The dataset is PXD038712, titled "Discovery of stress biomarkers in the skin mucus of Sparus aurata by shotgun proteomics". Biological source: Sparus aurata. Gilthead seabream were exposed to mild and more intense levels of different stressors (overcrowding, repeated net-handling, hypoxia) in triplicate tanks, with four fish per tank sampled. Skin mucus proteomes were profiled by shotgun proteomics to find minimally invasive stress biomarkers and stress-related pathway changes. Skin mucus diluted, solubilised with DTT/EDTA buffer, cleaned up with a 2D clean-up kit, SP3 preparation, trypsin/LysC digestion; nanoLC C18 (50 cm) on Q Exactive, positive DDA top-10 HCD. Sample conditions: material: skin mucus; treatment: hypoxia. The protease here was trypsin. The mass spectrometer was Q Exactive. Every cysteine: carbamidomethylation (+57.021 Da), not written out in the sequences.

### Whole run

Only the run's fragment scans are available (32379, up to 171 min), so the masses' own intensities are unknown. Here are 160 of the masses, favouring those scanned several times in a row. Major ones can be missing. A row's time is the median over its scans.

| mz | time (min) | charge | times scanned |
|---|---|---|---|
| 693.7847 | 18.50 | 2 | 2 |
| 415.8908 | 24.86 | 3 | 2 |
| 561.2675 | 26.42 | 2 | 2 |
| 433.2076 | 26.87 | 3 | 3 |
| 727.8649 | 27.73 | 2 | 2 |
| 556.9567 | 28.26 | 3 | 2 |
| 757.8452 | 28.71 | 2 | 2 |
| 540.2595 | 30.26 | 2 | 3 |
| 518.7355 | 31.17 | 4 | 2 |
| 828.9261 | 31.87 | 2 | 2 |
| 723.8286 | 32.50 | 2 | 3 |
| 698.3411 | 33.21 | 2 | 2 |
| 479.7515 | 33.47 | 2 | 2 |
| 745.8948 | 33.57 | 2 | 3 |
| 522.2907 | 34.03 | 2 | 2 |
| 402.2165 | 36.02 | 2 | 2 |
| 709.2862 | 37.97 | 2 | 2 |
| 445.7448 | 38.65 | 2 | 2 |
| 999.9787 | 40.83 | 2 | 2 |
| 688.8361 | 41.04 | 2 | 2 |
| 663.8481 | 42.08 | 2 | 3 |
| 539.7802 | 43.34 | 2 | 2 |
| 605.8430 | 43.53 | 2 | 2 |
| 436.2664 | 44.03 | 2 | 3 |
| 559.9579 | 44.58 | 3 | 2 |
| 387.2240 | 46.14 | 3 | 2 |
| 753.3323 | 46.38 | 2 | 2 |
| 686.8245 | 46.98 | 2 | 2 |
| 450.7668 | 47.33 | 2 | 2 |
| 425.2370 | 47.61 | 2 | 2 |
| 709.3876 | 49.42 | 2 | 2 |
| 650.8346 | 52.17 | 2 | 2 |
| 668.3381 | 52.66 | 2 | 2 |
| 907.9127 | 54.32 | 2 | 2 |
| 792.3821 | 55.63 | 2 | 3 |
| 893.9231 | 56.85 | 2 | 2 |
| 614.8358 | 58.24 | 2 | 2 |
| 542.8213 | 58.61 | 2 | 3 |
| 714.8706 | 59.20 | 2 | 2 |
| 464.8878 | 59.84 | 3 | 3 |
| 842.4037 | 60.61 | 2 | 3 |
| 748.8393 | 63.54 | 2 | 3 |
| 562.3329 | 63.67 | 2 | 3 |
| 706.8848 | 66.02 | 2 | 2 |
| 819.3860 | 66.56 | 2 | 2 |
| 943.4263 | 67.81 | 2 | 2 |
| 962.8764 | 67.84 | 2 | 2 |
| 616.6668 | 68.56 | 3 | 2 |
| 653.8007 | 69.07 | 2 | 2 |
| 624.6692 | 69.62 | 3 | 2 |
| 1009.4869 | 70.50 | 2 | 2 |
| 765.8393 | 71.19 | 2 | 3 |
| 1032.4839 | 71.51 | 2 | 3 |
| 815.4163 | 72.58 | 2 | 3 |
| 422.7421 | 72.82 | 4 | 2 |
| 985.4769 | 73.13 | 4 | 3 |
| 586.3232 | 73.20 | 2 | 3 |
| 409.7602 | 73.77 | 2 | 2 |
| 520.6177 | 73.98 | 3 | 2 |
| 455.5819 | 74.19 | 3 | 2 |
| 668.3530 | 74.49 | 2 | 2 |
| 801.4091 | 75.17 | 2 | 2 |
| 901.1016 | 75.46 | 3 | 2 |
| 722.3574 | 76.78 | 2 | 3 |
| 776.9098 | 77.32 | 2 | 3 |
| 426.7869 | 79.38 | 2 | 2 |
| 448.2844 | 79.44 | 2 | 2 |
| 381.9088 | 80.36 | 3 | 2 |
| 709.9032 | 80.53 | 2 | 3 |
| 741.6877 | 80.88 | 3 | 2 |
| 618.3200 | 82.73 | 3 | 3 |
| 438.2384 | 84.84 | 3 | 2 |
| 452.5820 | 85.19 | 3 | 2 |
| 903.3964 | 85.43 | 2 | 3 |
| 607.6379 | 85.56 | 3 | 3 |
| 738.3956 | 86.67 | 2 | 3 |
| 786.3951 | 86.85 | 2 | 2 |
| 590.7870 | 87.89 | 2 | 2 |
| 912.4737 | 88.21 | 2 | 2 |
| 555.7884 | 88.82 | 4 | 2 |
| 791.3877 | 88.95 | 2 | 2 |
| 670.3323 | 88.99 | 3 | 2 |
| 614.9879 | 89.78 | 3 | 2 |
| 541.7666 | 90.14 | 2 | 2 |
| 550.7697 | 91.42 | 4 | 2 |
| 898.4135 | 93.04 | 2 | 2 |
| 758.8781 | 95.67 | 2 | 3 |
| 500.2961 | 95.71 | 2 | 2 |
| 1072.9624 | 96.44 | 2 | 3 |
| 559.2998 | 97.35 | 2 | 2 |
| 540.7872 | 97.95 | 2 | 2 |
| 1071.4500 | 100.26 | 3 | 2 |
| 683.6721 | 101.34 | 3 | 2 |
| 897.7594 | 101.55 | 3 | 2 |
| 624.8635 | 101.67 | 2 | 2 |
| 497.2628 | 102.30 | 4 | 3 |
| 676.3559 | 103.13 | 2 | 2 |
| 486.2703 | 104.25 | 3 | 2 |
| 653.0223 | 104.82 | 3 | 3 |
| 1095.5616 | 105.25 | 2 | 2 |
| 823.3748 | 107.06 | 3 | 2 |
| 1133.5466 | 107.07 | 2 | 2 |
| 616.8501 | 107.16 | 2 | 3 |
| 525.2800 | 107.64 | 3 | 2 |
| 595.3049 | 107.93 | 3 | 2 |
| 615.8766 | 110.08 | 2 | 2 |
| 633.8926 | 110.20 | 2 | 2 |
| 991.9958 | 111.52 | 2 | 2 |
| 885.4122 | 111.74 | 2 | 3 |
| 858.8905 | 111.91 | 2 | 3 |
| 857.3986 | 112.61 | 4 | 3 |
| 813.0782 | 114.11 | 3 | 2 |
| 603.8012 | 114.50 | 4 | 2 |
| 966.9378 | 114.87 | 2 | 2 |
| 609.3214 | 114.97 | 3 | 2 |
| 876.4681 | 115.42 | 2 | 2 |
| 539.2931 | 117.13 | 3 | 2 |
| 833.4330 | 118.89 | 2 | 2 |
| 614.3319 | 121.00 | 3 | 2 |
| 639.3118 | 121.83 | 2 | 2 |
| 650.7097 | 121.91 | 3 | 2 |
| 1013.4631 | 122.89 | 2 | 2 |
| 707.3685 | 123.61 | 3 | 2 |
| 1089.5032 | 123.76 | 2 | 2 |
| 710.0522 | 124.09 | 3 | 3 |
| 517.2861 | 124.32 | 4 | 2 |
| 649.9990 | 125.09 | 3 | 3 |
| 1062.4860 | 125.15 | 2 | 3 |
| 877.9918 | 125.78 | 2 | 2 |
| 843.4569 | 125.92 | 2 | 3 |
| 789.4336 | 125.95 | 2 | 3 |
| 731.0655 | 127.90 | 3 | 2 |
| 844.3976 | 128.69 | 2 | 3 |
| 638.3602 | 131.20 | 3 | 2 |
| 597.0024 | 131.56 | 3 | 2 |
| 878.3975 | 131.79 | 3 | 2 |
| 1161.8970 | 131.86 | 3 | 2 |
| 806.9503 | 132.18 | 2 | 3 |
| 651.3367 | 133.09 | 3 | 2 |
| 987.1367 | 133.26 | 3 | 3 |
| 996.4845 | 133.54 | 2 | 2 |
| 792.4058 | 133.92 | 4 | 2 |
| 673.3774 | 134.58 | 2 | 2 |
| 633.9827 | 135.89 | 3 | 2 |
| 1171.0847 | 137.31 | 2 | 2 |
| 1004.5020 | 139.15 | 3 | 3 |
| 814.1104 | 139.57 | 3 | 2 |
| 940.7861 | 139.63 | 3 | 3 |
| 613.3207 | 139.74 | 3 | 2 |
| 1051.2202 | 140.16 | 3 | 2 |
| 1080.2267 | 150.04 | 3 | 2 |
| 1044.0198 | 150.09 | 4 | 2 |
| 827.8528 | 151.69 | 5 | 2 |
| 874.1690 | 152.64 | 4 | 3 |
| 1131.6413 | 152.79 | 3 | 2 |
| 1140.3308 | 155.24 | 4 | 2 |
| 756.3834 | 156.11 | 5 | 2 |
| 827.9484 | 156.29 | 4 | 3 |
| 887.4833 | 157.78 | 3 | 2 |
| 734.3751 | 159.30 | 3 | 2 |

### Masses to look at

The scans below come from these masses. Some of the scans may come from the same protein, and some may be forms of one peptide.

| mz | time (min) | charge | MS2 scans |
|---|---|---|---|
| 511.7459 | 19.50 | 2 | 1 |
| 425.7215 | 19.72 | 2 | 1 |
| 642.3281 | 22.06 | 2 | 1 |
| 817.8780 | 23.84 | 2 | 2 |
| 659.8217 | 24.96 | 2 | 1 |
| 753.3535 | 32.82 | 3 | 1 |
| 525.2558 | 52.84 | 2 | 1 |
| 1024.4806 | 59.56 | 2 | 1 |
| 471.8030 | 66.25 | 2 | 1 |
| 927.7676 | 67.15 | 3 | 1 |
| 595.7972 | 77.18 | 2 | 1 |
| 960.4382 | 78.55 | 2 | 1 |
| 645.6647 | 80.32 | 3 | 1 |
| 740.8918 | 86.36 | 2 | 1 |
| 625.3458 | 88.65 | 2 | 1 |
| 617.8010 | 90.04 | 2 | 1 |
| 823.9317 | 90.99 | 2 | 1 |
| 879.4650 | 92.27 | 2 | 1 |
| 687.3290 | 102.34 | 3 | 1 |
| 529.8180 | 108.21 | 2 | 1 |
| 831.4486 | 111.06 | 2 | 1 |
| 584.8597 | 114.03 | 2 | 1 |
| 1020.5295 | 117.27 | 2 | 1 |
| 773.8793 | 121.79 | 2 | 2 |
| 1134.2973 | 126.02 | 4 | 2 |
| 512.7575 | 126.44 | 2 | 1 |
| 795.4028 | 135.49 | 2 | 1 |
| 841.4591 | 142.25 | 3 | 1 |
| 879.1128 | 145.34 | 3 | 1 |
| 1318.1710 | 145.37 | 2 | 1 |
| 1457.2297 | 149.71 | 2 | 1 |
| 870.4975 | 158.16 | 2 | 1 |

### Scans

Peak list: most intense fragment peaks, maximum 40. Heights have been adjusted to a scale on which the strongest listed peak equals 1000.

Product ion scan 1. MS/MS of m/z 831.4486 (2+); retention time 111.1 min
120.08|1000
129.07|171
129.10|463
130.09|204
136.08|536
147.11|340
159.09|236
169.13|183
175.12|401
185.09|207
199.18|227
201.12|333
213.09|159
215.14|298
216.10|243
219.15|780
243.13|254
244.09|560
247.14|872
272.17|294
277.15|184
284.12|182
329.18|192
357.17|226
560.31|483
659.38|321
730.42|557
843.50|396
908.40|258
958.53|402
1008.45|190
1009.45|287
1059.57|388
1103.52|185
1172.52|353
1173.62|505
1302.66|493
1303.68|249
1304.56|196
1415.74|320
Potential peptides:
- FVIENTDLAVANSIR (high)
Protein: DNA-directed RNA polymerase II subunit RPB3 (POLR2C, A0A671WLV4)
Labelled peaks:
* 120.08 = imm(F)
* 247.14 = b(2)
* 219.15 = a(2)
* 244.09 = int. EN
* 730.42 = y(7)
* 1173.62 = b(11)
* 1302.66 = y(12)
* 560.31 = y(5)
* 958.53 = y(9)
* 175.12 = y(1)
* 843.50 = y(8)
* 1059.57 = y(10)
* 201.12 = int. SI
* 659.38 = y(6)
* 1415.74 = y(13)
* 215.14 = int. IE-CO
* 243.13 = int. IE
* 216.10 = int. NT
* 357.17 = int. IEN

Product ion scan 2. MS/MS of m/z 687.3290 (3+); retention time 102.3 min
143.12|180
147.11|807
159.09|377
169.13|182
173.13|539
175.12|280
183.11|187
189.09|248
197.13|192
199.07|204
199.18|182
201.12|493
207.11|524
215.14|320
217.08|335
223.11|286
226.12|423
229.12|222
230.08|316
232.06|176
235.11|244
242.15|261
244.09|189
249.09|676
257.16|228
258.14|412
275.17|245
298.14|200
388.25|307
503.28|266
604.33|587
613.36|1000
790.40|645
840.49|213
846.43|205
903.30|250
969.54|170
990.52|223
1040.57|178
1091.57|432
Potential peptides:
- CNDSLDDTVAENLPQIQK (fairly high)
Protein: Neoverrucotoxin subunit beta-like (LOC115571486, A0A671Y9P0)
Labelled peaks:
* 613.36 = y(5)
* 147.11 = y(1)
* 258.14 = y(2)-NH3
* 388.25 = y(3)
* 903.30 = b(8)-H2O
* 275.17 = y(2)
* 257.16 = y(2)-H2O
* 840.49 = y(7)
* 1040.57 = y(9)
* 969.54 = y(8)

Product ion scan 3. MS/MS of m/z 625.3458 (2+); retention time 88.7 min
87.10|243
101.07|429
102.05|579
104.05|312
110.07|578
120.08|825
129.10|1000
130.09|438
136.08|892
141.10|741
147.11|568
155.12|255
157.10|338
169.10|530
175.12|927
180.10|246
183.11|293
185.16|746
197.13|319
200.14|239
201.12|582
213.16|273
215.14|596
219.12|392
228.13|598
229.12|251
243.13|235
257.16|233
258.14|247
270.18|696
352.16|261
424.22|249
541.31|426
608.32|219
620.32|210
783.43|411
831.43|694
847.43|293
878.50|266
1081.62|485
Potential peptides:
- SGVQYILNVTR (low)
- TLNKQKENFK (very low)
The fragments do not clearly separate these candidates.
Protein: protein-serine/threonine phosphatase (ssh2b, A0A671TXT4), if the peptide is right
Labelled peaks for the leading candidate:
* 175.12 = y(1)
* 136.08 = imm(Y)
* 101.07 = imm(Q)
* 878.50 = y(7)

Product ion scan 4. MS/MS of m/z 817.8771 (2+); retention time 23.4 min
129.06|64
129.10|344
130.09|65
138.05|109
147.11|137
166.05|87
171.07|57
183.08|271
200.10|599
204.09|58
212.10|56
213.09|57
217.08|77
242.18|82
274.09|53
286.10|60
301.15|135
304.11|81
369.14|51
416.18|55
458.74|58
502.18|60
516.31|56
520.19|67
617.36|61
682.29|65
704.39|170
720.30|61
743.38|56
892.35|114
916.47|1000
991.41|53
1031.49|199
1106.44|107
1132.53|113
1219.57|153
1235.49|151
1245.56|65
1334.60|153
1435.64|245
Potential peptides:
- SALKEDVGDEGEEEK (fairly high)
Protein: Cytoplasmic dynein 1 heavy chain 1 (DYNC1H1, A0A671V6I0)
Labelled peaks:
* 129.10 = y(1)-H2O
* 1235.49 = y(11)
* 147.11 = y(1)
* 892.35 = y(8)
* 1106.44 = y(10)
* 130.09 = y(1)-NH3
* 682.29 = y(12)^2
* 720.30 = y(6)
* 743.38 = b(7)
* 991.41 = y(9)

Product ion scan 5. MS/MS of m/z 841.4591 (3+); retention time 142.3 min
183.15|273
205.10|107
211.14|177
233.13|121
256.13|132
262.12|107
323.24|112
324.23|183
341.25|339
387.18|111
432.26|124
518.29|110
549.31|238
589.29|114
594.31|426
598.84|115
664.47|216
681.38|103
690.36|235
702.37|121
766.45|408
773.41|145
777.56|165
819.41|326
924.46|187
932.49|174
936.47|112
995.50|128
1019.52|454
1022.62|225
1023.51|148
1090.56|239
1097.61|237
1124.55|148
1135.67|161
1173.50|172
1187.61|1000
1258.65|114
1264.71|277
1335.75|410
Potential peptides:
- KLVPLLLEDGGEAPASLETALEEK (high)
Protein: Cytoplasmic dynein 1 heavy chain 1 (DYNC1H1, A0A671V6I0)
Labelled peaks:
* 1187.61 = y(11)
* 1019.52 = y(9)
* 594.31 = y(11)^2
* 1335.75 = b(13)
* 341.25 = b(3)
* 819.41 = y(7)
* 1264.71 = b(12)
* 1090.56 = y(10)
* 690.36 = y(6)
* 664.47 = b(6)
* 324.23 = b(3)-NH3
* 211.14 = b(4)-NH3^2
* 932.49 = y(8)
* 777.56 = b(7)
* 1135.67 = b(11)
* 256.13 = int. PAS
* 1258.65 = y(12)
* 323.24 = b(3)-H2O
* 387.18 = y(3)-H2O
* 681.38 = int. PLLLED
Further peaks fit a co-eluting peptide: RLPALTNPYAVAMTSYALAQENK (3+), giving y(5) 589.29, y(6) 702.37, b(7) 766.45, y(7) 773.41, y(8) 936.47, y(9) 1023.51, b(10) 1097.61, y(10) 1124.55

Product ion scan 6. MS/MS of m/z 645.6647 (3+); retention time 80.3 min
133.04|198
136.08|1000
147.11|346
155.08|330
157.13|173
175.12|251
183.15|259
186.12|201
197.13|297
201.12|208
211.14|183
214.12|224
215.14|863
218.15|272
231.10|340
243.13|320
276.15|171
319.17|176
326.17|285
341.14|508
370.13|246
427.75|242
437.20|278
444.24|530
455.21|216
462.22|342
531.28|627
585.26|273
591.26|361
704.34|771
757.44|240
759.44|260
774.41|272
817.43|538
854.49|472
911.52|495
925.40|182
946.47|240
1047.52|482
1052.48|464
Potential peptides:
- VNAGDQPGADVGPLISPEAK (high)
Protein: Methylmalonate-semialdehyde/malonate-semialdehyde dehydrogenase [acylating], mitochondrial (ALDH6A1, A0A671YPH3)
Labelled peaks:
* 531.28 = y(5)
* 444.24 = y(4)
* 341.14 = int. DQP
* 911.52 = y(9)
* 854.49 = y(8)
* 147.11 = y(1)
* 585.26 = b(6)
* 218.15 = y(2)
* 427.75 = y(8)^2
* 757.44 = y(7)
* 214.12 = b(2)
* 201.12 = y(2)-NH3
* 186.12 = a(2)
* 925.40 = b(10)

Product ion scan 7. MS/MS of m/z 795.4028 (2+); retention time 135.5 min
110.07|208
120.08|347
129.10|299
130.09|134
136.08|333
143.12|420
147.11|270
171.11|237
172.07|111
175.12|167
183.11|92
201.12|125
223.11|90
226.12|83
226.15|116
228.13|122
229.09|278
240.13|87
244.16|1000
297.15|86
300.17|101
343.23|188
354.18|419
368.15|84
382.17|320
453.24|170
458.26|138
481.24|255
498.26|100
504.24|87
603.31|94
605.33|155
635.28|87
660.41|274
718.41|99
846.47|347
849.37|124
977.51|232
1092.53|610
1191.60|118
Potential peptides:
- GLGGNVDMGALFDVPK (high)
Protein: phosphoenolpyruvate carboxykinase (GTP) (LOC115570473, A0A671VLK4)
Labelled peaks:
* 244.16 = y(2)
* 1092.53 = y(10)
* 143.12 = a(2)
* 846.47 = y(8)
* 120.08 = imm(F)
* 382.17 = b(5)-NH3
* 129.10 = y(1)-H2O
* 229.09 = int. GGN
* 147.11 = y(1)
* 481.24 = b(6)-NH3
* 171.11 = b(2)
* 977.51 = y(9)
* 343.23 = y(3)
* 605.33 = y(5)
* 458.26 = y(4)
* 130.09 = y(1)-NH3
* 228.13 = b(3)
* 1191.60 = y(11)
* 226.15 = y(2)-H2O
* 172.07 = int. GN
* 498.26 = b(6)
* 718.41 = y(6)

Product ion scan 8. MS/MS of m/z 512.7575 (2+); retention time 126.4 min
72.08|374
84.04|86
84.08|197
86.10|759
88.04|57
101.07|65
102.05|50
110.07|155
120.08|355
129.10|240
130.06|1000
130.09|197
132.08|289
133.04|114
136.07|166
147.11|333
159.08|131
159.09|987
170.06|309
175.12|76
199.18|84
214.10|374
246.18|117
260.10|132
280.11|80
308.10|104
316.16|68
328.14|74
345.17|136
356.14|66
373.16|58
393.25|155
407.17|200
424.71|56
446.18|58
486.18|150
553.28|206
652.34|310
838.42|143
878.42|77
Potential peptides:
- WWVCFVK (high)
Protein: Actin-related protein 2/3 complex subunit 3 (ARPC3, A0A671XAU3)
Labelled peaks:
* 159.09 = imm(W)
* 72.08 = imm(V)
* 120.08 = imm(F)
* 147.11 = y(1)
* 652.34 = y(5)
* 129.10 = y(1)-H2O
* 553.28 = y(4)
* 407.17 = int. VCF
* 84.08 = imm(K-NH3)
* 130.09 = y(1)-NH3
* 393.25 = y(3)
* 838.42 = y(6)
* 345.17 = a(2)
* 260.10 = int. VC
* 246.18 = y(2)
* 133.04 = imm(C(cam))
* 308.10 = int. CF
* 280.11 = int. CF-CO
* 446.18 = int. WVC
* 373.16 = b(2)

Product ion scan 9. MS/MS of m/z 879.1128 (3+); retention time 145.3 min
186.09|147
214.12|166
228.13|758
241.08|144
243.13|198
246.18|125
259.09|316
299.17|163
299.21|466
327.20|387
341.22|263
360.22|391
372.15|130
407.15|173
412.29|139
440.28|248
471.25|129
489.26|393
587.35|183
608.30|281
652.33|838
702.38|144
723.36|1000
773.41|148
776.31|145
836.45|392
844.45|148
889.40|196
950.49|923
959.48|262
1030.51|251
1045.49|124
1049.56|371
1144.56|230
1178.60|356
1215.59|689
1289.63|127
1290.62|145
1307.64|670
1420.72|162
Potential peptides:
- VAGVLFDAADANAIEEVNLAYENVK (high)
Protein: Cytoplasmic dynein 1 heavy chain 1 (DYNC1H1, A0A671V6I0)
Labelled peaks:
* 723.36 = y(6)
* 950.49 = y(8)
* 652.33 = y(5)
* 228.13 = b(3)
* 1215.59 = b(13)
* 1307.64 = y(11)
* 299.21 = a(4)
* 489.26 = y(4)
* 836.45 = y(7)
* 360.22 = y(3)
* 327.20 = b(4)
* 1049.56 = y(9)
* 1178.60 = y(10)
* 259.09 = int. EE
* 341.22 = int. AGVL
* 959.48 = b(10)
* 1030.51 = b(11)
* 440.28 = b(5)
* 1144.56 = b(12)
* 243.13 = int. IE
* 587.35 = b(6)
* 407.15 = int. YEN
* 214.12 = int. VN
* 299.17 = int. NAI
* 1420.72 = y(12)
* 773.41 = b(8)
* 844.45 = b(9)
* 186.09 = int. AN
* 1290.62 = y(11)-NH3
* 241.08 = int. EE-H2O
* 702.38 = b(7)
* 412.29 = a(5)
* 372.15 = int. ADAN
* 471.25 = y(4)-H2O
* 1289.63 = y(11)-H2O
* 246.18 = y(2)

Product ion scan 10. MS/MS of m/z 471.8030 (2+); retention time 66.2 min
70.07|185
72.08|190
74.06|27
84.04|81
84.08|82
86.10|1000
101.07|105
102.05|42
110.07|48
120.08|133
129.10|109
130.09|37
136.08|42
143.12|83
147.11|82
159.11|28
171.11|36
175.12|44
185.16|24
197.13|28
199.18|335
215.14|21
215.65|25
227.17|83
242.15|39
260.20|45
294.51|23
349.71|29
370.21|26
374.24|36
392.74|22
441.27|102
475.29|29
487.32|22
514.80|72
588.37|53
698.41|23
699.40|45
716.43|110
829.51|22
Potential peptides:
- LLQTLNLK (high)
Protein: Leucine rich repeat and sterile alpha motif containing 1 (LRSAM1, A0A671V291)
Labelled peaks:
* 86.10 = imm(L/I)
* 199.18 = a(2)
* 716.43 = y(6)
* 129.10 = y(1)-H2O
* 101.07 = imm(Q)
* 227.17 = b(2)
* 147.11 = y(1)
* 84.08 = imm(K-NH3)
* 84.04 = imm(Q-NH3)
* 588.37 = y(5)
* 260.20 = y(2)
* 699.40 = y(6)-NH3
* 242.15 = int. LQ
* 130.09 = y(1)-NH3
* 374.24 = y(3)
* 349.71 = y(6)-H2O^2
* 197.13 = int. TL-H2O
* 74.06 = imm(T)
* 698.41 = y(6)-H2O
* 829.51 = y(7)
* 487.32 = y(4)
* 215.14 = int. TL

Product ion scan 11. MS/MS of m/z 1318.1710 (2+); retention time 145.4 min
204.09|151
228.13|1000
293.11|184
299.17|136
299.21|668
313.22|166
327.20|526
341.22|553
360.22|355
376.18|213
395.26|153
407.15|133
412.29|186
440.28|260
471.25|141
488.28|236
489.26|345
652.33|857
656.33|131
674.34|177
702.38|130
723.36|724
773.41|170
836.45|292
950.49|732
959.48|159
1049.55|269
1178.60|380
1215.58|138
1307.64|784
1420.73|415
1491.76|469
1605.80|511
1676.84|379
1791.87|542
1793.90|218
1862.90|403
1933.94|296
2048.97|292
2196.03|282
The same neutral mass as scan 9, in a different charge state and at about the same time. Shared peaks include that scan's y(5), y(6), y(7), y(8), y(9), y(10), y(11) and y(12).
Potential peptides:
- VAGVLFDAADANAIEEVNLAYENVK (high)
Protein: Cytoplasmic dynein 1 heavy chain 1 (DYNC1H1, A0A671V6I0)
Labelled peaks:
* 228.13 = b(3)
* 652.33 = y(5)
* 1307.64 = y(11)
* 950.49 = y(8)
* 723.36 = y(6)
* 299.21 = a(4)
* 341.22 = int. AGVL
* 1791.87 = y(16)
* 327.20 = b(4)
* 1605.80 = y(14)
* 1491.76 = y(13)
* 1420.73 = y(12)
* 1862.90 = y(17)
* 1178.60 = y(10)
* 1676.84 = y(15)
* 360.22 = y(3)
* 489.26 = y(4)
* 1933.94 = y(18)
* 2048.97 = y(19)
* 836.45 = y(7)
* 2196.03 = y(20)
* 1049.55 = y(9)
* 440.28 = b(5)
* 376.18 = int. LFD
* 412.29 = a(5)
* 293.11 = int. YE
* 773.41 = b(8)
* 959.48 = b(10)
* 471.25 = y(4)-H2O
* 299.17 = int. NAI
* 407.15 = int. YEN
* 702.38 = b(7)

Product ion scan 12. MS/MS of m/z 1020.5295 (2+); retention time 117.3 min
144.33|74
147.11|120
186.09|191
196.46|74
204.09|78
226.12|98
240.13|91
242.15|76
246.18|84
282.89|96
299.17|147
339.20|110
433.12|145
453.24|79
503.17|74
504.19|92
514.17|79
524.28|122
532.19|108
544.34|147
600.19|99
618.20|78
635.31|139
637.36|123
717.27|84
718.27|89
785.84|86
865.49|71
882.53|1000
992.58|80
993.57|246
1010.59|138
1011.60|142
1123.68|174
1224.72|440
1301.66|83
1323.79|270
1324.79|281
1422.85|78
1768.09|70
Potential peptides:
- GQSDDDVVTLQPQINALVK (high)
Protein: Rho GTPase activating protein 4a (ARHGAP4, A0A671XW80)
Labelled peaks:
* 882.53 = y(8)
* 1224.72 = y(11)
* 1324.79 = y(12)+i
* 1323.79 = y(12)
* 993.57 = y(9)-NH3
* 186.09 = b(2)
* 1123.68 = y(10)
* 299.17 = int. INA
* 544.34 = y(5)
* 433.12 = int. SDDD
* 1011.60 = y(9)+i
* 1010.59 = y(9)
* 637.36 = int. PQINAL
* 524.28 = int. PQINA
* 147.11 = y(1)
* 339.20 = int. LQP
* 600.19 = b(6)-H2O
* 226.12 = int. QP
* 717.27 = b(7)
* 246.18 = y(2)
* 453.24 = int. PQIN
* 1422.85 = y(13)
* 618.20 = b(6)
* 242.15 = int. LQ
* 503.17 = b(5)

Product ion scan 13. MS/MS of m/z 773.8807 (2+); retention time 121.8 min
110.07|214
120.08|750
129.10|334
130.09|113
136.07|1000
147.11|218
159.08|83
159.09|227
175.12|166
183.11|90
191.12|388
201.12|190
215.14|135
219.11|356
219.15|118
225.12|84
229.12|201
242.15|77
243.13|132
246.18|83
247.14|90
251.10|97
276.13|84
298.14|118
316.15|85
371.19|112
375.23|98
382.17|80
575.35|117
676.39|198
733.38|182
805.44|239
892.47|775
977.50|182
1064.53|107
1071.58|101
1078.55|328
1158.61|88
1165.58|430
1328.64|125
Potential peptides:
- AFYSWSETSILSR (high)
Protein: Methylmalonate-semialdehyde/malonate-semialdehyde dehydrogenase [acylating], mitochondrial (ALDH6A1, A0A671YPH3)
Labelled peaks:
* 136.07 = imm(Y)
* 892.47 = y(8)
* 120.08 = imm(F)
* 1165.58 = y(10)
* 191.12 = a(2)
* 219.11 = b(2)
* 1078.55 = y(9)
* 805.44 = y(7)
* 159.09 = imm(W)
* 676.39 = y(6)
* 201.12 = int. SI
* 175.12 = y(1)
* 1328.64 = y(11)
* 575.35 = y(5)
* 375.23 = y(3)
* 251.10 = int. YS
* 183.11 = int. SI-H2O
* 382.17 = b(3)

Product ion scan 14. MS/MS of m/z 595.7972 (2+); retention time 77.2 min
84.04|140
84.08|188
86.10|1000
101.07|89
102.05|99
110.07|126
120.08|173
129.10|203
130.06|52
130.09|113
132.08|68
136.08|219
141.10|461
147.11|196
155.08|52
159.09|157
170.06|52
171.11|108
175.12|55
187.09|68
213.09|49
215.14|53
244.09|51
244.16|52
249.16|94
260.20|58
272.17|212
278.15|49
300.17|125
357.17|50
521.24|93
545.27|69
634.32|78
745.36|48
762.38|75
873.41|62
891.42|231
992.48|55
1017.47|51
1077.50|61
Potential peptides:
- IWEQIDQMK (high)
Protein: Cytoplasmic dynein 1 heavy chain 1 (DYNC1H1, A0A671V6I0)
Labelled peaks:
* 86.10 = imm(L/I)
* 891.42 = y(7)
* 272.17 = a(2)
* 129.10 = y(1)-H2O
* 147.11 = y(1)
* 84.08 = imm(K-NH3)
* 159.09 = imm(W)
* 84.04 = imm(E-H2O)
* 300.17 = b(2)
* 130.09 = y(1)-NH3
* 102.05 = imm(E)
* 521.24 = y(4)
* 101.07 = imm(Q)
* 634.32 = y(5)
* 762.38 = y(6)
* 873.41 = y(7)-H2O
* 1077.50 = y(8)
* 244.09 = int. DQ
* 357.17 = int. QID
* 278.15 = y(2)
* 745.36 = y(6)-NH3

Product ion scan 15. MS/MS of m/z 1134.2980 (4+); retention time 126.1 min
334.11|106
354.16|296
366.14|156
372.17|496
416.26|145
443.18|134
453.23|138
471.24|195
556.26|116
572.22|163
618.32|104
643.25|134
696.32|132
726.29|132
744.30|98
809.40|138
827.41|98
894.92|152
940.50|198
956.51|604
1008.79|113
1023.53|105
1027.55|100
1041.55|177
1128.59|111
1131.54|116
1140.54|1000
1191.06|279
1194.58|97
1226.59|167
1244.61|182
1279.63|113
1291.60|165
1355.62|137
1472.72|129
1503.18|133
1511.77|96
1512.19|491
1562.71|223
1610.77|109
Potential peptides: no confident match

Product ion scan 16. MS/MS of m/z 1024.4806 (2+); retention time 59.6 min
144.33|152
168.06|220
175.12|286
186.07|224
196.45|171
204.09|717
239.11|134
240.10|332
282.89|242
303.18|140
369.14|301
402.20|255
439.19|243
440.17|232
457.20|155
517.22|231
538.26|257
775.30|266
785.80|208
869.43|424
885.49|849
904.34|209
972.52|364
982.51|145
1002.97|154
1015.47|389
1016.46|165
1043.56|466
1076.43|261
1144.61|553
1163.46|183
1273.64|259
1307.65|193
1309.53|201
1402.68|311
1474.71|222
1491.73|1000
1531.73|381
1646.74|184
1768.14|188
Potential peptides:
- KGTDDEEETASPMLQIQR (high)
Protein: Cytoplasmic dynein 1 heavy chain 1 (DYNC1H1, A0A671V6I0)
Labelled peaks:
* 885.49 = y(7)
* 1144.61 = y(10)
* 1043.56 = y(9)
* 1015.47 = precursor-H2O^2
* 1531.73 = y(13)
* 972.52 = y(8)
* 1402.68 = y(12)
* 175.12 = y(1)
* 775.30 = b(7)
* 1076.43 = b(10)
* 1273.64 = y(11)
* 402.20 = b(4)
* 517.22 = b(5)
* 904.34 = b(8)
* 1646.74 = y(14)
* 1163.46 = b(11)
* 303.18 = y(2)
Further peaks fit a co-eluting peptide: QQEAVPSPNNLPASTGPPDK (2+), giving b(4) 457.20, y(9) 869.43, y(10) 982.51, y(13) 1307.65, y(15) 1491.73

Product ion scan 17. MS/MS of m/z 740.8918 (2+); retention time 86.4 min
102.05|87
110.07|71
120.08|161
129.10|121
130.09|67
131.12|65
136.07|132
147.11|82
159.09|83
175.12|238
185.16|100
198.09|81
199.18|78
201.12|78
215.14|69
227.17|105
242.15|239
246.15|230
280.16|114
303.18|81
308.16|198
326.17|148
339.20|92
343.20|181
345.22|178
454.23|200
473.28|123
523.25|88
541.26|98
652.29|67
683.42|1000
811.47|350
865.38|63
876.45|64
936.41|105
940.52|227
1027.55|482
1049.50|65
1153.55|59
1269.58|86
Potential peptides:
- (pyro)-QTLQSEQPLQVAR (high)
Protein: 26S proteasome regulatory subunit 7 (PSMC2, A0A671YF28)
Labelled peaks:
* 683.42 = y(6)
* 1027.55 = y(9)
* 811.47 = y(7)
* 242.15 = int. LQ
* 175.12 = y(1)
* 246.15 = y(2)
* 940.52 = y(8)
* 454.23 = b(4)
* 308.16 = b(3)-H2O
* 343.20 = int. TLQ
* 345.22 = y(3)
* 326.17 = b(3)
* 473.28 = y(4)
* 541.26 = b(5)
* 339.20 = int. QPL
* 523.25 = b(5)-H2O
* 102.05 = imm(E)
* 215.14 = int. TL
* 652.29 = b(6)-H2O
Further peaks fit a co-eluting peptide: LVGYLACSLSDQR (2+), giving y(2) 303.18, y(7) 865.38, y(8) 936.41, y(9) 1049.50, y(11) 1269.58

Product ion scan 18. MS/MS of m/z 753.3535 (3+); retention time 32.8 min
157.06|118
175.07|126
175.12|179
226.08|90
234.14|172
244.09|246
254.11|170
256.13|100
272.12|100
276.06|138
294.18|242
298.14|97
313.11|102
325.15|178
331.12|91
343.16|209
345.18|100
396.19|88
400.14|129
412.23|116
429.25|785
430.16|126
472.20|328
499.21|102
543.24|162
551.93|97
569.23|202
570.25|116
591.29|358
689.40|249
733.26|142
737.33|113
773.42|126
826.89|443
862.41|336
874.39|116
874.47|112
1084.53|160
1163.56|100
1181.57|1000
Potential peptides:
- SSSSSVAPSSAEPPIHTASDESK (fairly high)
Protein: protein-serine/threonine phosphatase (ssh2b, A0A671TXT4)
Labelled peaks:
* 1181.57 = y(11)
* 826.89 = y(16)^2
* 591.29 = y(11)^2
* 862.41 = y(17)^2
* 472.20 = int. PSSAE
* 244.09 = b(3)-H2O
* 343.16 = int. APSS
* 234.14 = y(2)
* 254.11 = int. PSS-H2O
* 1084.53 = y(10)
* 175.07 = b(2)
* 157.06 = b(2)-H2O
* 874.39 = y(8)
* 737.33 = y(7)
* 256.13 = int. APS
* 1163.56 = y(11)-H2O
* 272.12 = int. PSS
* 345.18 = y(3)-H2O
* 298.14 = int. AEP
* 331.12 = b(4)-H2O

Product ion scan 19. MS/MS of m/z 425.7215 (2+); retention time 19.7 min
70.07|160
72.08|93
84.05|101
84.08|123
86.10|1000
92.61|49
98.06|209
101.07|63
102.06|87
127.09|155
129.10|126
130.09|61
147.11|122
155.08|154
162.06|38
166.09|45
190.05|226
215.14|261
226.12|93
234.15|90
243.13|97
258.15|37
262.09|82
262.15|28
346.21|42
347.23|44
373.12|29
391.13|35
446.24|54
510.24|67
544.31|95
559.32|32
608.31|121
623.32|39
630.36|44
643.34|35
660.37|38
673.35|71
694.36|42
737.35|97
Potential peptides:
- LENM(ox)ISK (high)
Protein: Protein kinase C (PRKCD, A0A671V8W0)
Labelled peaks:
* 86.10 = imm(L/I)
* 215.14 = a(2)
* 129.10 = y(1)-H2O
* 84.08 = imm(K-NH3)
* 147.11 = y(1)
* 608.31 = y(5)
* 84.05 = imm(E-H2O)
* 737.35 = y(6)
* 243.13 = b(2)
* 544.31 = y(5)-CH4SO
* 234.15 = y(2)
* 102.06 = imm(E)
* 262.09 = int. NM(ox)
* 673.35 = y(6)-CH4SO
* 130.09 = y(1)-NH3
* 347.23 = y(3)
* 391.13 = int. ENM(ox)
* 373.12 = int. ENM(ox)-H2O
Further peaks fit a co-eluting peptide: GPAISM(ox)TR (2+), giving b(2) 155.08, b(3) 226.12, y(4) 510.24, y(5) 623.32, y(6) 694.36

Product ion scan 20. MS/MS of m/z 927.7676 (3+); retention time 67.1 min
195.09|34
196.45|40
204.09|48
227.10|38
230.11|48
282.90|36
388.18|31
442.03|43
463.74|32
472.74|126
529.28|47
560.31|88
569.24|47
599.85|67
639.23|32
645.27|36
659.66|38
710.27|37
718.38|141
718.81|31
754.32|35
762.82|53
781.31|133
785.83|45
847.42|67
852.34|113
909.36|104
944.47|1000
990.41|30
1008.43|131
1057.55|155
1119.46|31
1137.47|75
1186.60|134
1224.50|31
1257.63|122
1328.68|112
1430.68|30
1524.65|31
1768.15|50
Potential peptides:
- ENHEEAAAGVESTQAAELPEGTGSLQR (high)
Protein: Protein phosphatase 1 regulatory subunit 9B (PPP1R9B, A0A671XSU9)
Labelled peaks:
* 944.47 = y(9)
* 1057.55 = y(10)
* 718.38 = y(7)
* 1186.60 = y(11)
* 781.31 = b(7)
* 1008.43 = b(10)
* 472.74 = y(9)^2
* 1257.63 = y(12)
* 852.34 = b(8)
* 1328.68 = y(13)
* 909.36 = b(9)
* 560.31 = y(5)
* 1137.47 = b(11)
* 847.42 = y(8)
* 762.82 = b(15)^2
* 230.11 = int. TQ
* 529.28 = y(10)^2
* 569.24 = b(11)^2
* 227.10 = int. PE
* 710.27 = b(6)
* 639.23 = b(5)
* 463.74 = y(9)-H2O^2
* 1119.46 = b(11)-H2O
* 1224.50 = b(12)
* 1524.65 = b(15)
* 388.18 = int. STQA
* 990.41 = b(10)-H2O

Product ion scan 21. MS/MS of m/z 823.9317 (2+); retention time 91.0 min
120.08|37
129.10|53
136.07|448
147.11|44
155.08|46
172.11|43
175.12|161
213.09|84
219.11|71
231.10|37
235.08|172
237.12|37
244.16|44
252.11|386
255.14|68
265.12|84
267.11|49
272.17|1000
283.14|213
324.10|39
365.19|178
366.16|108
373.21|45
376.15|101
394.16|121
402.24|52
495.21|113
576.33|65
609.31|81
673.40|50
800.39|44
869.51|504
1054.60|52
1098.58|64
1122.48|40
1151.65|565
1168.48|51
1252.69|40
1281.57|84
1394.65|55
Potential peptides: not identified

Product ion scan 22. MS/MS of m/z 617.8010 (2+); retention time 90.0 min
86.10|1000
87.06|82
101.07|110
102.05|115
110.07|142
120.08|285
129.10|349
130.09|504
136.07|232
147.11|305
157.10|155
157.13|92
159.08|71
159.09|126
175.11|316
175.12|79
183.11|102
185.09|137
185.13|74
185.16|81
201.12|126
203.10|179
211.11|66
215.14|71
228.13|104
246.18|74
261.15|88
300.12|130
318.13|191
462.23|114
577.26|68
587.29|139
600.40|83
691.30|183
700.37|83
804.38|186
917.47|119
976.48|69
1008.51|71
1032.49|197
Potential peptides:
- TTDLLNDWEK (high)
Protein: Cytoplasmic dynein 1 heavy chain 1 (DYNC1H1, A0A671V6I0)
Labelled peaks:
* 86.10 = imm(L/I)
* 130.09 = y(1)-NH3
* 129.10 = y(1)-H2O
* 175.11 = a(2)
* 147.11 = y(1)
* 1032.49 = y(8)
* 318.13 = b(3)
* 804.38 = y(6)
* 691.30 = y(5)
* 203.10 = b(2)
* 185.09 = b(2)-H2O
* 300.12 = b(3)-H2O
* 159.09 = imm(W)
* 917.47 = y(7)
* 102.05 = imm(E)
* 462.23 = y(3)
* 228.13 = int. LN
* 87.06 = imm(N)
* 577.26 = y(4)

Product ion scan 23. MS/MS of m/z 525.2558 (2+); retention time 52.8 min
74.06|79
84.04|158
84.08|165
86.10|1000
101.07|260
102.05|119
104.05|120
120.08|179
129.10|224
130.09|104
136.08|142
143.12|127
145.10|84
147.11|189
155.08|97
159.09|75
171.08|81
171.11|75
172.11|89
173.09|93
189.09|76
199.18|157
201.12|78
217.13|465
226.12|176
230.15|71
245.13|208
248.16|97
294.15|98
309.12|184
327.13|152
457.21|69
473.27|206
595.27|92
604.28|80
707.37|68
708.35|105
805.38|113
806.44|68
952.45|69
Potential peptides:
- PFWQNETK (high)
Protein: phosphoenolpyruvate carboxykinase (GTP) (LOC115570473, A0A671VLK4)
Labelled peaks:
* 217.13 = a(2)
* 101.07 = imm(Q)
* 129.10 = y(1)-H2O
* 245.13 = b(2)
* 147.11 = y(1)
* 120.08 = imm(F)
* 84.08 = imm(K-NH3)
* 84.04 = imm(E-H2O)
* 102.05 = imm(E)
* 805.38 = y(6)
* 130.09 = y(1)-NH3
* 248.16 = y(2)
* 74.06 = imm(T)
* 159.09 = imm(W)
* 230.15 = y(2)-H2O
* 952.45 = y(7)

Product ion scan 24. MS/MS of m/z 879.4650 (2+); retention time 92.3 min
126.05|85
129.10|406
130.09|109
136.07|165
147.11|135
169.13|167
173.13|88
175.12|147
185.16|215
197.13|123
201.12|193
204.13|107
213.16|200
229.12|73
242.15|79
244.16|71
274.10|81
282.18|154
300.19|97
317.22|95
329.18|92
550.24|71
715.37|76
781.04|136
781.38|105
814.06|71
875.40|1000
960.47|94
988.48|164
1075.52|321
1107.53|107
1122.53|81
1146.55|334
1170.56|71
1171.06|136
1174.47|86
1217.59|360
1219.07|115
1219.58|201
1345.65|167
Potential peptides:
- VLSLQAASIPVECSQR (high)
Protein: Nuclear factor of activated T cells 3 (NFATC3, A0A671VI01)
Labelled peaks:
* 875.40 = y(7)
* 1217.59 = y(11)
* 1146.55 = y(10)
* 1075.52 = y(9)
* 185.16 = a(2)
* 213.16 = b(2)
* 201.12 = int. LS
* 1345.65 = y(12)
* 169.13 = int. PV-CO
* 988.48 = y(8)
* 282.18 = b(3)-H2O
* 175.12 = y(1)
* 197.13 = int. PV
* 300.19 = b(3)
* 329.18 = int. SLQ
* 173.13 = int. LS-CO
* 242.15 = int. LQ
* 229.12 = int. VE
* 550.24 = y(4)

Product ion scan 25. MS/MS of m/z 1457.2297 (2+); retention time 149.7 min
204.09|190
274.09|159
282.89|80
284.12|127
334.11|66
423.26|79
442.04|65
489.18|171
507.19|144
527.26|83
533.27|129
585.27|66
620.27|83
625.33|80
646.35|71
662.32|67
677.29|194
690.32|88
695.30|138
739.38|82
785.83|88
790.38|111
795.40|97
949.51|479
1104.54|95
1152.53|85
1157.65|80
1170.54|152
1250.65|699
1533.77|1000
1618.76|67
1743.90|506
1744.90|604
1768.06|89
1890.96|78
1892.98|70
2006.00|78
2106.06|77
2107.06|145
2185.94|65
Potential peptides:
- EMYTLGITNFPIPGEPGFPLNAMYIK (fairly high)
Protein: Actin-related protein 2/3 complex subunit 3 (ARPC3, A0A671XAU3)
Labelled peaks:
* 1533.77 = y(14)
* 1250.65 = y(11)
* 1744.90 = y(16)+i
* 1743.90 = y(16)
* 949.51 = y(8)
* 677.29 = b(6)-H2O
* 1170.54 = b(10)
* 2107.06 = y(19)+i
* 507.19 = b(4)-H2O
* 695.30 = b(6)
* 284.12 = int. PGE
* 790.38 = b(7)-H2O
* 690.32 = int. PLNAMY
* 1152.53 = b(10)-H2O
* 620.27 = b(5)-H2O
* 527.26 = int. PLNAM
* 739.38 = y(6)
* 625.33 = y(5)
* 423.26 = y(3)
* 1890.96 = y(17)
* 2106.06 = y(19)
* 585.27 = int. PGEPGF

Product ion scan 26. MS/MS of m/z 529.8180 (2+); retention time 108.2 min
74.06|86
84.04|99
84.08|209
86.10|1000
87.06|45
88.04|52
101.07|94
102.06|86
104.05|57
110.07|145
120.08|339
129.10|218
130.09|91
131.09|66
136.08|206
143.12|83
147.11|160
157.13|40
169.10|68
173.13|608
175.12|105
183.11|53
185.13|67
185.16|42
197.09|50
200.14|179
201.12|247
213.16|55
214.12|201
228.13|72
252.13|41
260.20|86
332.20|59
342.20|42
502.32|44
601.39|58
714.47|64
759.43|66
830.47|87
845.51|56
Potential peptides:
- VNMLVIELK (high)
Protein: Cytoplasmic dynein 1 heavy chain 1 (DYNC1H1, A0A671V6I0)
Labelled peaks:
* 86.10 = imm(L/I)
* 129.10 = y(1)-H2O
* 84.08 = imm(K-NH3)
* 214.12 = b(2)
* 147.11 = y(1)
* 84.04 = imm(E-H2O)
* 130.09 = y(1)-NH3
* 102.06 = imm(E)
* 260.20 = y(2)
* 714.47 = y(6)
* 601.39 = y(5)
* 104.05 = imm(M)
* 845.51 = y(7)
* 197.09 = b(2)-NH3
* 87.06 = imm(N)
* 502.32 = y(4)
* 342.20 = int. VIE

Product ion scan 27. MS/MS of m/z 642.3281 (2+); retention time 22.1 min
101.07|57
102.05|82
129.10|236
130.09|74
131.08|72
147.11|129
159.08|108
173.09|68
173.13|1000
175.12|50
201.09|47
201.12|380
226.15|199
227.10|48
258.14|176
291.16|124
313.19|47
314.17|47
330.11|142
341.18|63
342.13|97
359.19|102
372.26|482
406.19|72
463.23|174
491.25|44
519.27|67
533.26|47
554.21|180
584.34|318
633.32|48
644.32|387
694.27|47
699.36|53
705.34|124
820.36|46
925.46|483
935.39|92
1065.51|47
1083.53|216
Potential peptides:
- SIGTPEDPDPKK (high)
Protein: Calpain 12 (capn12, A0A671VZW4)
Labelled peaks:
* 173.13 = a(2)
* 925.46 = y(8)
* 372.26 = y(3)
* 201.12 = b(2)
* 584.34 = y(5)
* 129.10 = y(1)-H2O
* 1083.53 = y(10)
* 226.15 = int. PK
* 554.21 = int. PEDPD
* 258.14 = b(3)
* 463.23 = y(8)^2
* 147.11 = y(1)
* 159.08 = int. GT
* 359.19 = b(4)
* 342.13 = int. PED
* 102.05 = imm(E)
* 130.09 = y(1)-NH3
* 406.19 = y(7)-NH3^2
* 131.08 = int. GT-CO
* 341.18 = b(4)-H2O
* 699.36 = y(6)
* 227.10 = int. PE
* 633.32 = precursor-H2O^2
* 1065.51 = y(10)-H2O
* 533.26 = y(10)-H2O^2

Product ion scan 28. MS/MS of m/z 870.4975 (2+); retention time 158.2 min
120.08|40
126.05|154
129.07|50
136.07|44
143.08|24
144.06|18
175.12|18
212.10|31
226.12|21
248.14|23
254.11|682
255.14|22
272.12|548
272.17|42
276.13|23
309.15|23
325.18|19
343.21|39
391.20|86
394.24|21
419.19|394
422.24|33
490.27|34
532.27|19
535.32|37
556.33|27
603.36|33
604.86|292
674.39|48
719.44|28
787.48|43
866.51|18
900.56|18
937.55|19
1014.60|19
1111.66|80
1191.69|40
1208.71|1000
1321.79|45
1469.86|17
Potential peptides: no confident match

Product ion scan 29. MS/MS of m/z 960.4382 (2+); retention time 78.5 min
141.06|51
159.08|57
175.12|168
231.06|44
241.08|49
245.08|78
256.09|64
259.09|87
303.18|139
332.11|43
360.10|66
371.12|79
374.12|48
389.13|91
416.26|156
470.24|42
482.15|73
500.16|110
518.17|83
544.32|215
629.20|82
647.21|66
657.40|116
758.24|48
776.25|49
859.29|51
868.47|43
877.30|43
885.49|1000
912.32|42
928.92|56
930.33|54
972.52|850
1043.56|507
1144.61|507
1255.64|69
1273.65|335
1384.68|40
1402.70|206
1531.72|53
Relative to scan 16, this peptide measures about 128.08 Da lighter. Recurring here: scan 16's y(2), y(7), y(8), y(9), y(10), y(11), y(12) and y(13). Shifted by that mass: that scan's b(5) to 389.13 (b(4) here), b(7) to 647.21 (b(6) here), b(8) to 776.25 (b(7) here).
Potential peptides:
- GTDDEEETASPMLQIQR (high)
Protein: Cytoplasmic dynein 1 heavy chain 1 (DYNC1H1, A0A671V6I0)
Labelled peaks:
* 885.49 = y(7)
* 972.52 = y(8)
* 1144.61 = y(10)
* 1043.56 = y(9)
* 1273.65 = y(11)
* 544.32 = y(4)
* 1402.70 = y(12)
* 175.12 = y(1)
* 416.26 = y(3)
* 303.18 = y(2)
* 657.40 = y(5)
* 500.16 = b(5)-H2O
* 389.13 = b(4)
* 259.09 = int. EE
* 518.17 = b(5)
* 629.20 = b(6)-H2O
* 371.12 = b(4)-H2O
* 245.08 = int. DE
* 1255.64 = y(11)-H2O
* 647.21 = b(6)
* 360.10 = int. DDE
* 256.09 = b(3)-H2O
* 159.08 = b(2)
* 930.33 = b(9)-H2O
* 1531.72 = y(13)
* 141.06 = b(2)-H2O
* 859.29 = b(8)-H2O
* 241.08 = int. EE-H2O
* 776.25 = b(7)
* 374.12 = int. DEE
* 758.24 = b(7)-H2O
* 231.06 = int. DD
* 332.11 = int. TDD
* 877.30 = b(8)
* 868.47 = y(7)-NH3
* 470.24 = int. PMLQ
* 1384.68 = y(12)-H2O

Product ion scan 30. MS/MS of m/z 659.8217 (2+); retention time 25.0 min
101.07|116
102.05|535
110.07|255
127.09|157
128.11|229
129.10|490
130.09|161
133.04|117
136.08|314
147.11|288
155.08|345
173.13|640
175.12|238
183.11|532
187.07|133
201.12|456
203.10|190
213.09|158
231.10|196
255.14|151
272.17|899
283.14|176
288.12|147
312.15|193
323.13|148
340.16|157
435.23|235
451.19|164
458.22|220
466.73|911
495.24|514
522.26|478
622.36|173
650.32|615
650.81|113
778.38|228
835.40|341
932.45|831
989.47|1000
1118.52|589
Potential peptides:
- VTEGPGQQSYPR (high)
Protein: Neoverrucotoxin subunit beta-like (LOC115571486, A0A671Y9P0)
Labelled peaks:
* 989.47 = y(9)
* 466.73 = y(8)^2
* 272.17 = y(2)
* 932.45 = y(8)
* 173.13 = a(2)
* 650.32 = y(5)
* 1118.52 = y(10)
* 102.05 = imm(E)
* 183.11 = b(2)-H2O
* 495.24 = y(9)^2
* 522.26 = y(4)
* 201.12 = b(2)
* 155.08 = int. GP
* 835.40 = y(7)
* 136.08 = imm(Y)
* 175.12 = y(1)
* 435.23 = y(3)
* 778.38 = y(6)
* 458.22 = y(8)-NH3^2
* 231.10 = int. TE
* 312.15 = b(3)-H2O
* 203.10 = int. TE-CO
* 283.14 = int. PGQ
* 213.09 = int. TE-H2O
* 127.09 = int. GP-CO
* 340.16 = int. GPGQ
* 255.14 = y(2)-NH3
* 288.12 = int. TEG
* 187.07 = int. EG
* 101.07 = imm(Q)
* 650.81 = precursor-H2O^2

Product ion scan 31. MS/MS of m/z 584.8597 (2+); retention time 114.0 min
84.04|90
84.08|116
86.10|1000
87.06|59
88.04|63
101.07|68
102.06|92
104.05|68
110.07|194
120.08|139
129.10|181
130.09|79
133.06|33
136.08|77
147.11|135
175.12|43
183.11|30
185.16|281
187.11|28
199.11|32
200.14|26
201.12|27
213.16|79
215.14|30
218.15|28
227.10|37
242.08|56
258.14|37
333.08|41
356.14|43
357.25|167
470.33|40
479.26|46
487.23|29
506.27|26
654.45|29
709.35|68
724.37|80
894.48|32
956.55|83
Potential peptides:
- LVGNMALLPLK (high)
Protein: Actin-related protein 2/3 complex subunit 3 (ARPC3, A0A671XAU3)
Labelled peaks:
* 86.10 = imm(L/I)
* 185.16 = a(2)
* 129.10 = y(1)-H2O
* 357.25 = y(3)
* 147.11 = y(1)
* 84.08 = imm(K-NH3)
* 956.55 = y(9)
* 130.09 = y(1)-NH3
* 213.16 = b(2)
* 104.05 = imm(M)
* 87.06 = imm(N)
* 470.33 = y(4)
* 654.45 = y(6)

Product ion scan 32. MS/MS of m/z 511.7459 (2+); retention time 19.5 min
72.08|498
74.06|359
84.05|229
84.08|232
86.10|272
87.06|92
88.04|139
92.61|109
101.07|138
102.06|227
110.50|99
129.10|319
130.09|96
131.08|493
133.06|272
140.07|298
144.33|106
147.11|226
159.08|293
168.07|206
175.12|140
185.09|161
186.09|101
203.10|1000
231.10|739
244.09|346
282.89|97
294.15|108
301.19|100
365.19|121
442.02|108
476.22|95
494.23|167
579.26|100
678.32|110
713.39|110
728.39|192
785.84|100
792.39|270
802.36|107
Potential peptides:
- TEANIEAM(ox)K (high)
Protein: Deoxyribonuclease TATDN1 (TATDN1, A0A671TI21)
Labelled peaks:
* 203.10 = a(2)
* 231.10 = b(2)
* 74.06 = a(1)
* 129.10 = y(1)-H2O
* 86.10 = imm(L/I)
* 792.39 = y(7)
* 84.08 = imm(K-NH3)
* 84.05 = imm(E-H2O)
* 102.06 = imm(E)
* 147.11 = y(1)
* 728.39 = y(7)-CH4SO
* 494.23 = y(4)
* 365.19 = y(3)
* 294.15 = y(2)
* 301.19 = y(3)-CH4SO
* 130.09 = y(1)-NH3
* 476.22 = y(4)-H2O
* 87.06 = imm(N)

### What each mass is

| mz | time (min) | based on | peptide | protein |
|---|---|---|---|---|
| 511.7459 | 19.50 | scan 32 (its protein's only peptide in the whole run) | TEANIEAM(ox)K | TATDN1 (rests on one peptide) |
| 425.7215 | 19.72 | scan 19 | LENM(ox)ISK | PRKCD |
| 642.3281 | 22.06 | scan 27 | SIGTPEDPDPKK | capn12 |
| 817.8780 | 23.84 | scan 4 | SALKEDVGDEGEEEK | DYNC1H1 |
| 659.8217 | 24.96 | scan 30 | VTEGPGQQSYPR | Neoverrucotoxin subunit beta-like (A0A671Y9P0) |
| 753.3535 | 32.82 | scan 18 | SSSSSVAPSSAEPPIHTASDESK | ssh2b |
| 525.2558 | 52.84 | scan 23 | PFWQNETK | phosphoenolpyruvate carboxykinase (GTP) (A0A671VLK4) |
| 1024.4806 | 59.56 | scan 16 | KGTDDEEETASPMLQIQR | DYNC1H1 |
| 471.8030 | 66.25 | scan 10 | LLQTLNLK | LRSAM1 |
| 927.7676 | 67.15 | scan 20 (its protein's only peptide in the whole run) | ENHEEAAAGVESTQAAELPEGTGSLQR | PPP1R9B (rests on one peptide) |
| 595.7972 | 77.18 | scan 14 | IWEQIDQMK | DYNC1H1 |
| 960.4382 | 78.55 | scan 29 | GTDDEEETASPMLQIQR | DYNC1H1 |
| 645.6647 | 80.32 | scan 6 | VNAGDQPGADVGPLISPEAK | ALDH6A1 |
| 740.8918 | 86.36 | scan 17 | (pyro)-QTLQSEQPLQVAR | PSMC2 |
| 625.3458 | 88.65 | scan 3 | SGVQYILNVTR (uncertain) | ssh2b, if the peptide is right |
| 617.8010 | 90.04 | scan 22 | TTDLLNDWEK | DYNC1H1 |
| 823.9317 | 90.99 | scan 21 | unknown | - |
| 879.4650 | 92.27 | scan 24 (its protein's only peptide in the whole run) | VLSLQAASIPVECSQR | NFATC3 (rests on one peptide) |
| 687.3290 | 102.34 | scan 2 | CNDSLDDTVAENLPQIQK | Neoverrucotoxin subunit beta-like (A0A671Y9P0) |
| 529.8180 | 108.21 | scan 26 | VNMLVIELK | DYNC1H1 |
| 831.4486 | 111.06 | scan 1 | FVIENTDLAVANSIR | POLR2C |
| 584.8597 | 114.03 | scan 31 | LVGNMALLPLK | ARPC3 |
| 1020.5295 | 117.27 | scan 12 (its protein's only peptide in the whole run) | GQSDDDVVTLQPQINALVK | ARHGAP4 (rests on one peptide) |
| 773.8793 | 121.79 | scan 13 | AFYSWSETSILSR | ALDH6A1 |
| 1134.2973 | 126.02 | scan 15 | unknown | - |
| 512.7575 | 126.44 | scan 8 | WWVCFVK | ARPC3 |
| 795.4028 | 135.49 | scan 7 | GLGGNVDMGALFDVPK | phosphoenolpyruvate carboxykinase (GTP) (A0A671VLK4) |
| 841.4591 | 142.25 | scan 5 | KLVPLLLEDGGEAPASLETALEEK | DYNC1H1 |
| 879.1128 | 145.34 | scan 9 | VAGVLFDAADANAIEEVNLAYENVK | DYNC1H1 |
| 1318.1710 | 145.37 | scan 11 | VAGVLFDAADANAIEEVNLAYENVK | DYNC1H1 |
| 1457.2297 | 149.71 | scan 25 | EMYTLGITNFPIPGEPGFPLNAMYIK | ARPC3 |
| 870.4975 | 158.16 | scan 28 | unknown | - |

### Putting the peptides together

- Scans 2 and 30: 2 peptides of Neoverrucotoxin subunit beta-like (LOC115571486, A0A671Y9P0). These scans cover residues 283-300 and 549-560 of its 706 residues.
- Scans 4, 5, 9, 11, 14, 16, 22, 26 and 29: 8 peptides of Cytoplasmic dynein 1 heavy chain 1 (DYNC1H1, A0A671V6I0). These scans cover residues 34-57, 80-94, 505-529, 1252-1261, 1337-1345, 1394-1402 and 2396-2413 of its 4640 residues.
- Scans 6 and 13: 2 peptides of Methylmalonate-semialdehyde/malonate-semialdehyde dehydrogenase [acylating], mitochondrial (ALDH6A1, A0A671YPH3). These scans cover residues 79-91 and 335-354 of its 525 residues.
- Scans 7 and 23: 2 peptides of phosphoenolpyruvate carboxykinase (GTP) (LOC115570473, A0A671VLK4). These scans cover residues 573-596 of its 627 residues.
- Scans 8, 25 and 31: 3 peptides of Actin-related protein 2/3 complex subunit 3 (ARPC3, A0A671XAU3). These scans cover residues 15-25, 94-119 and 159-165 of its 178 residues.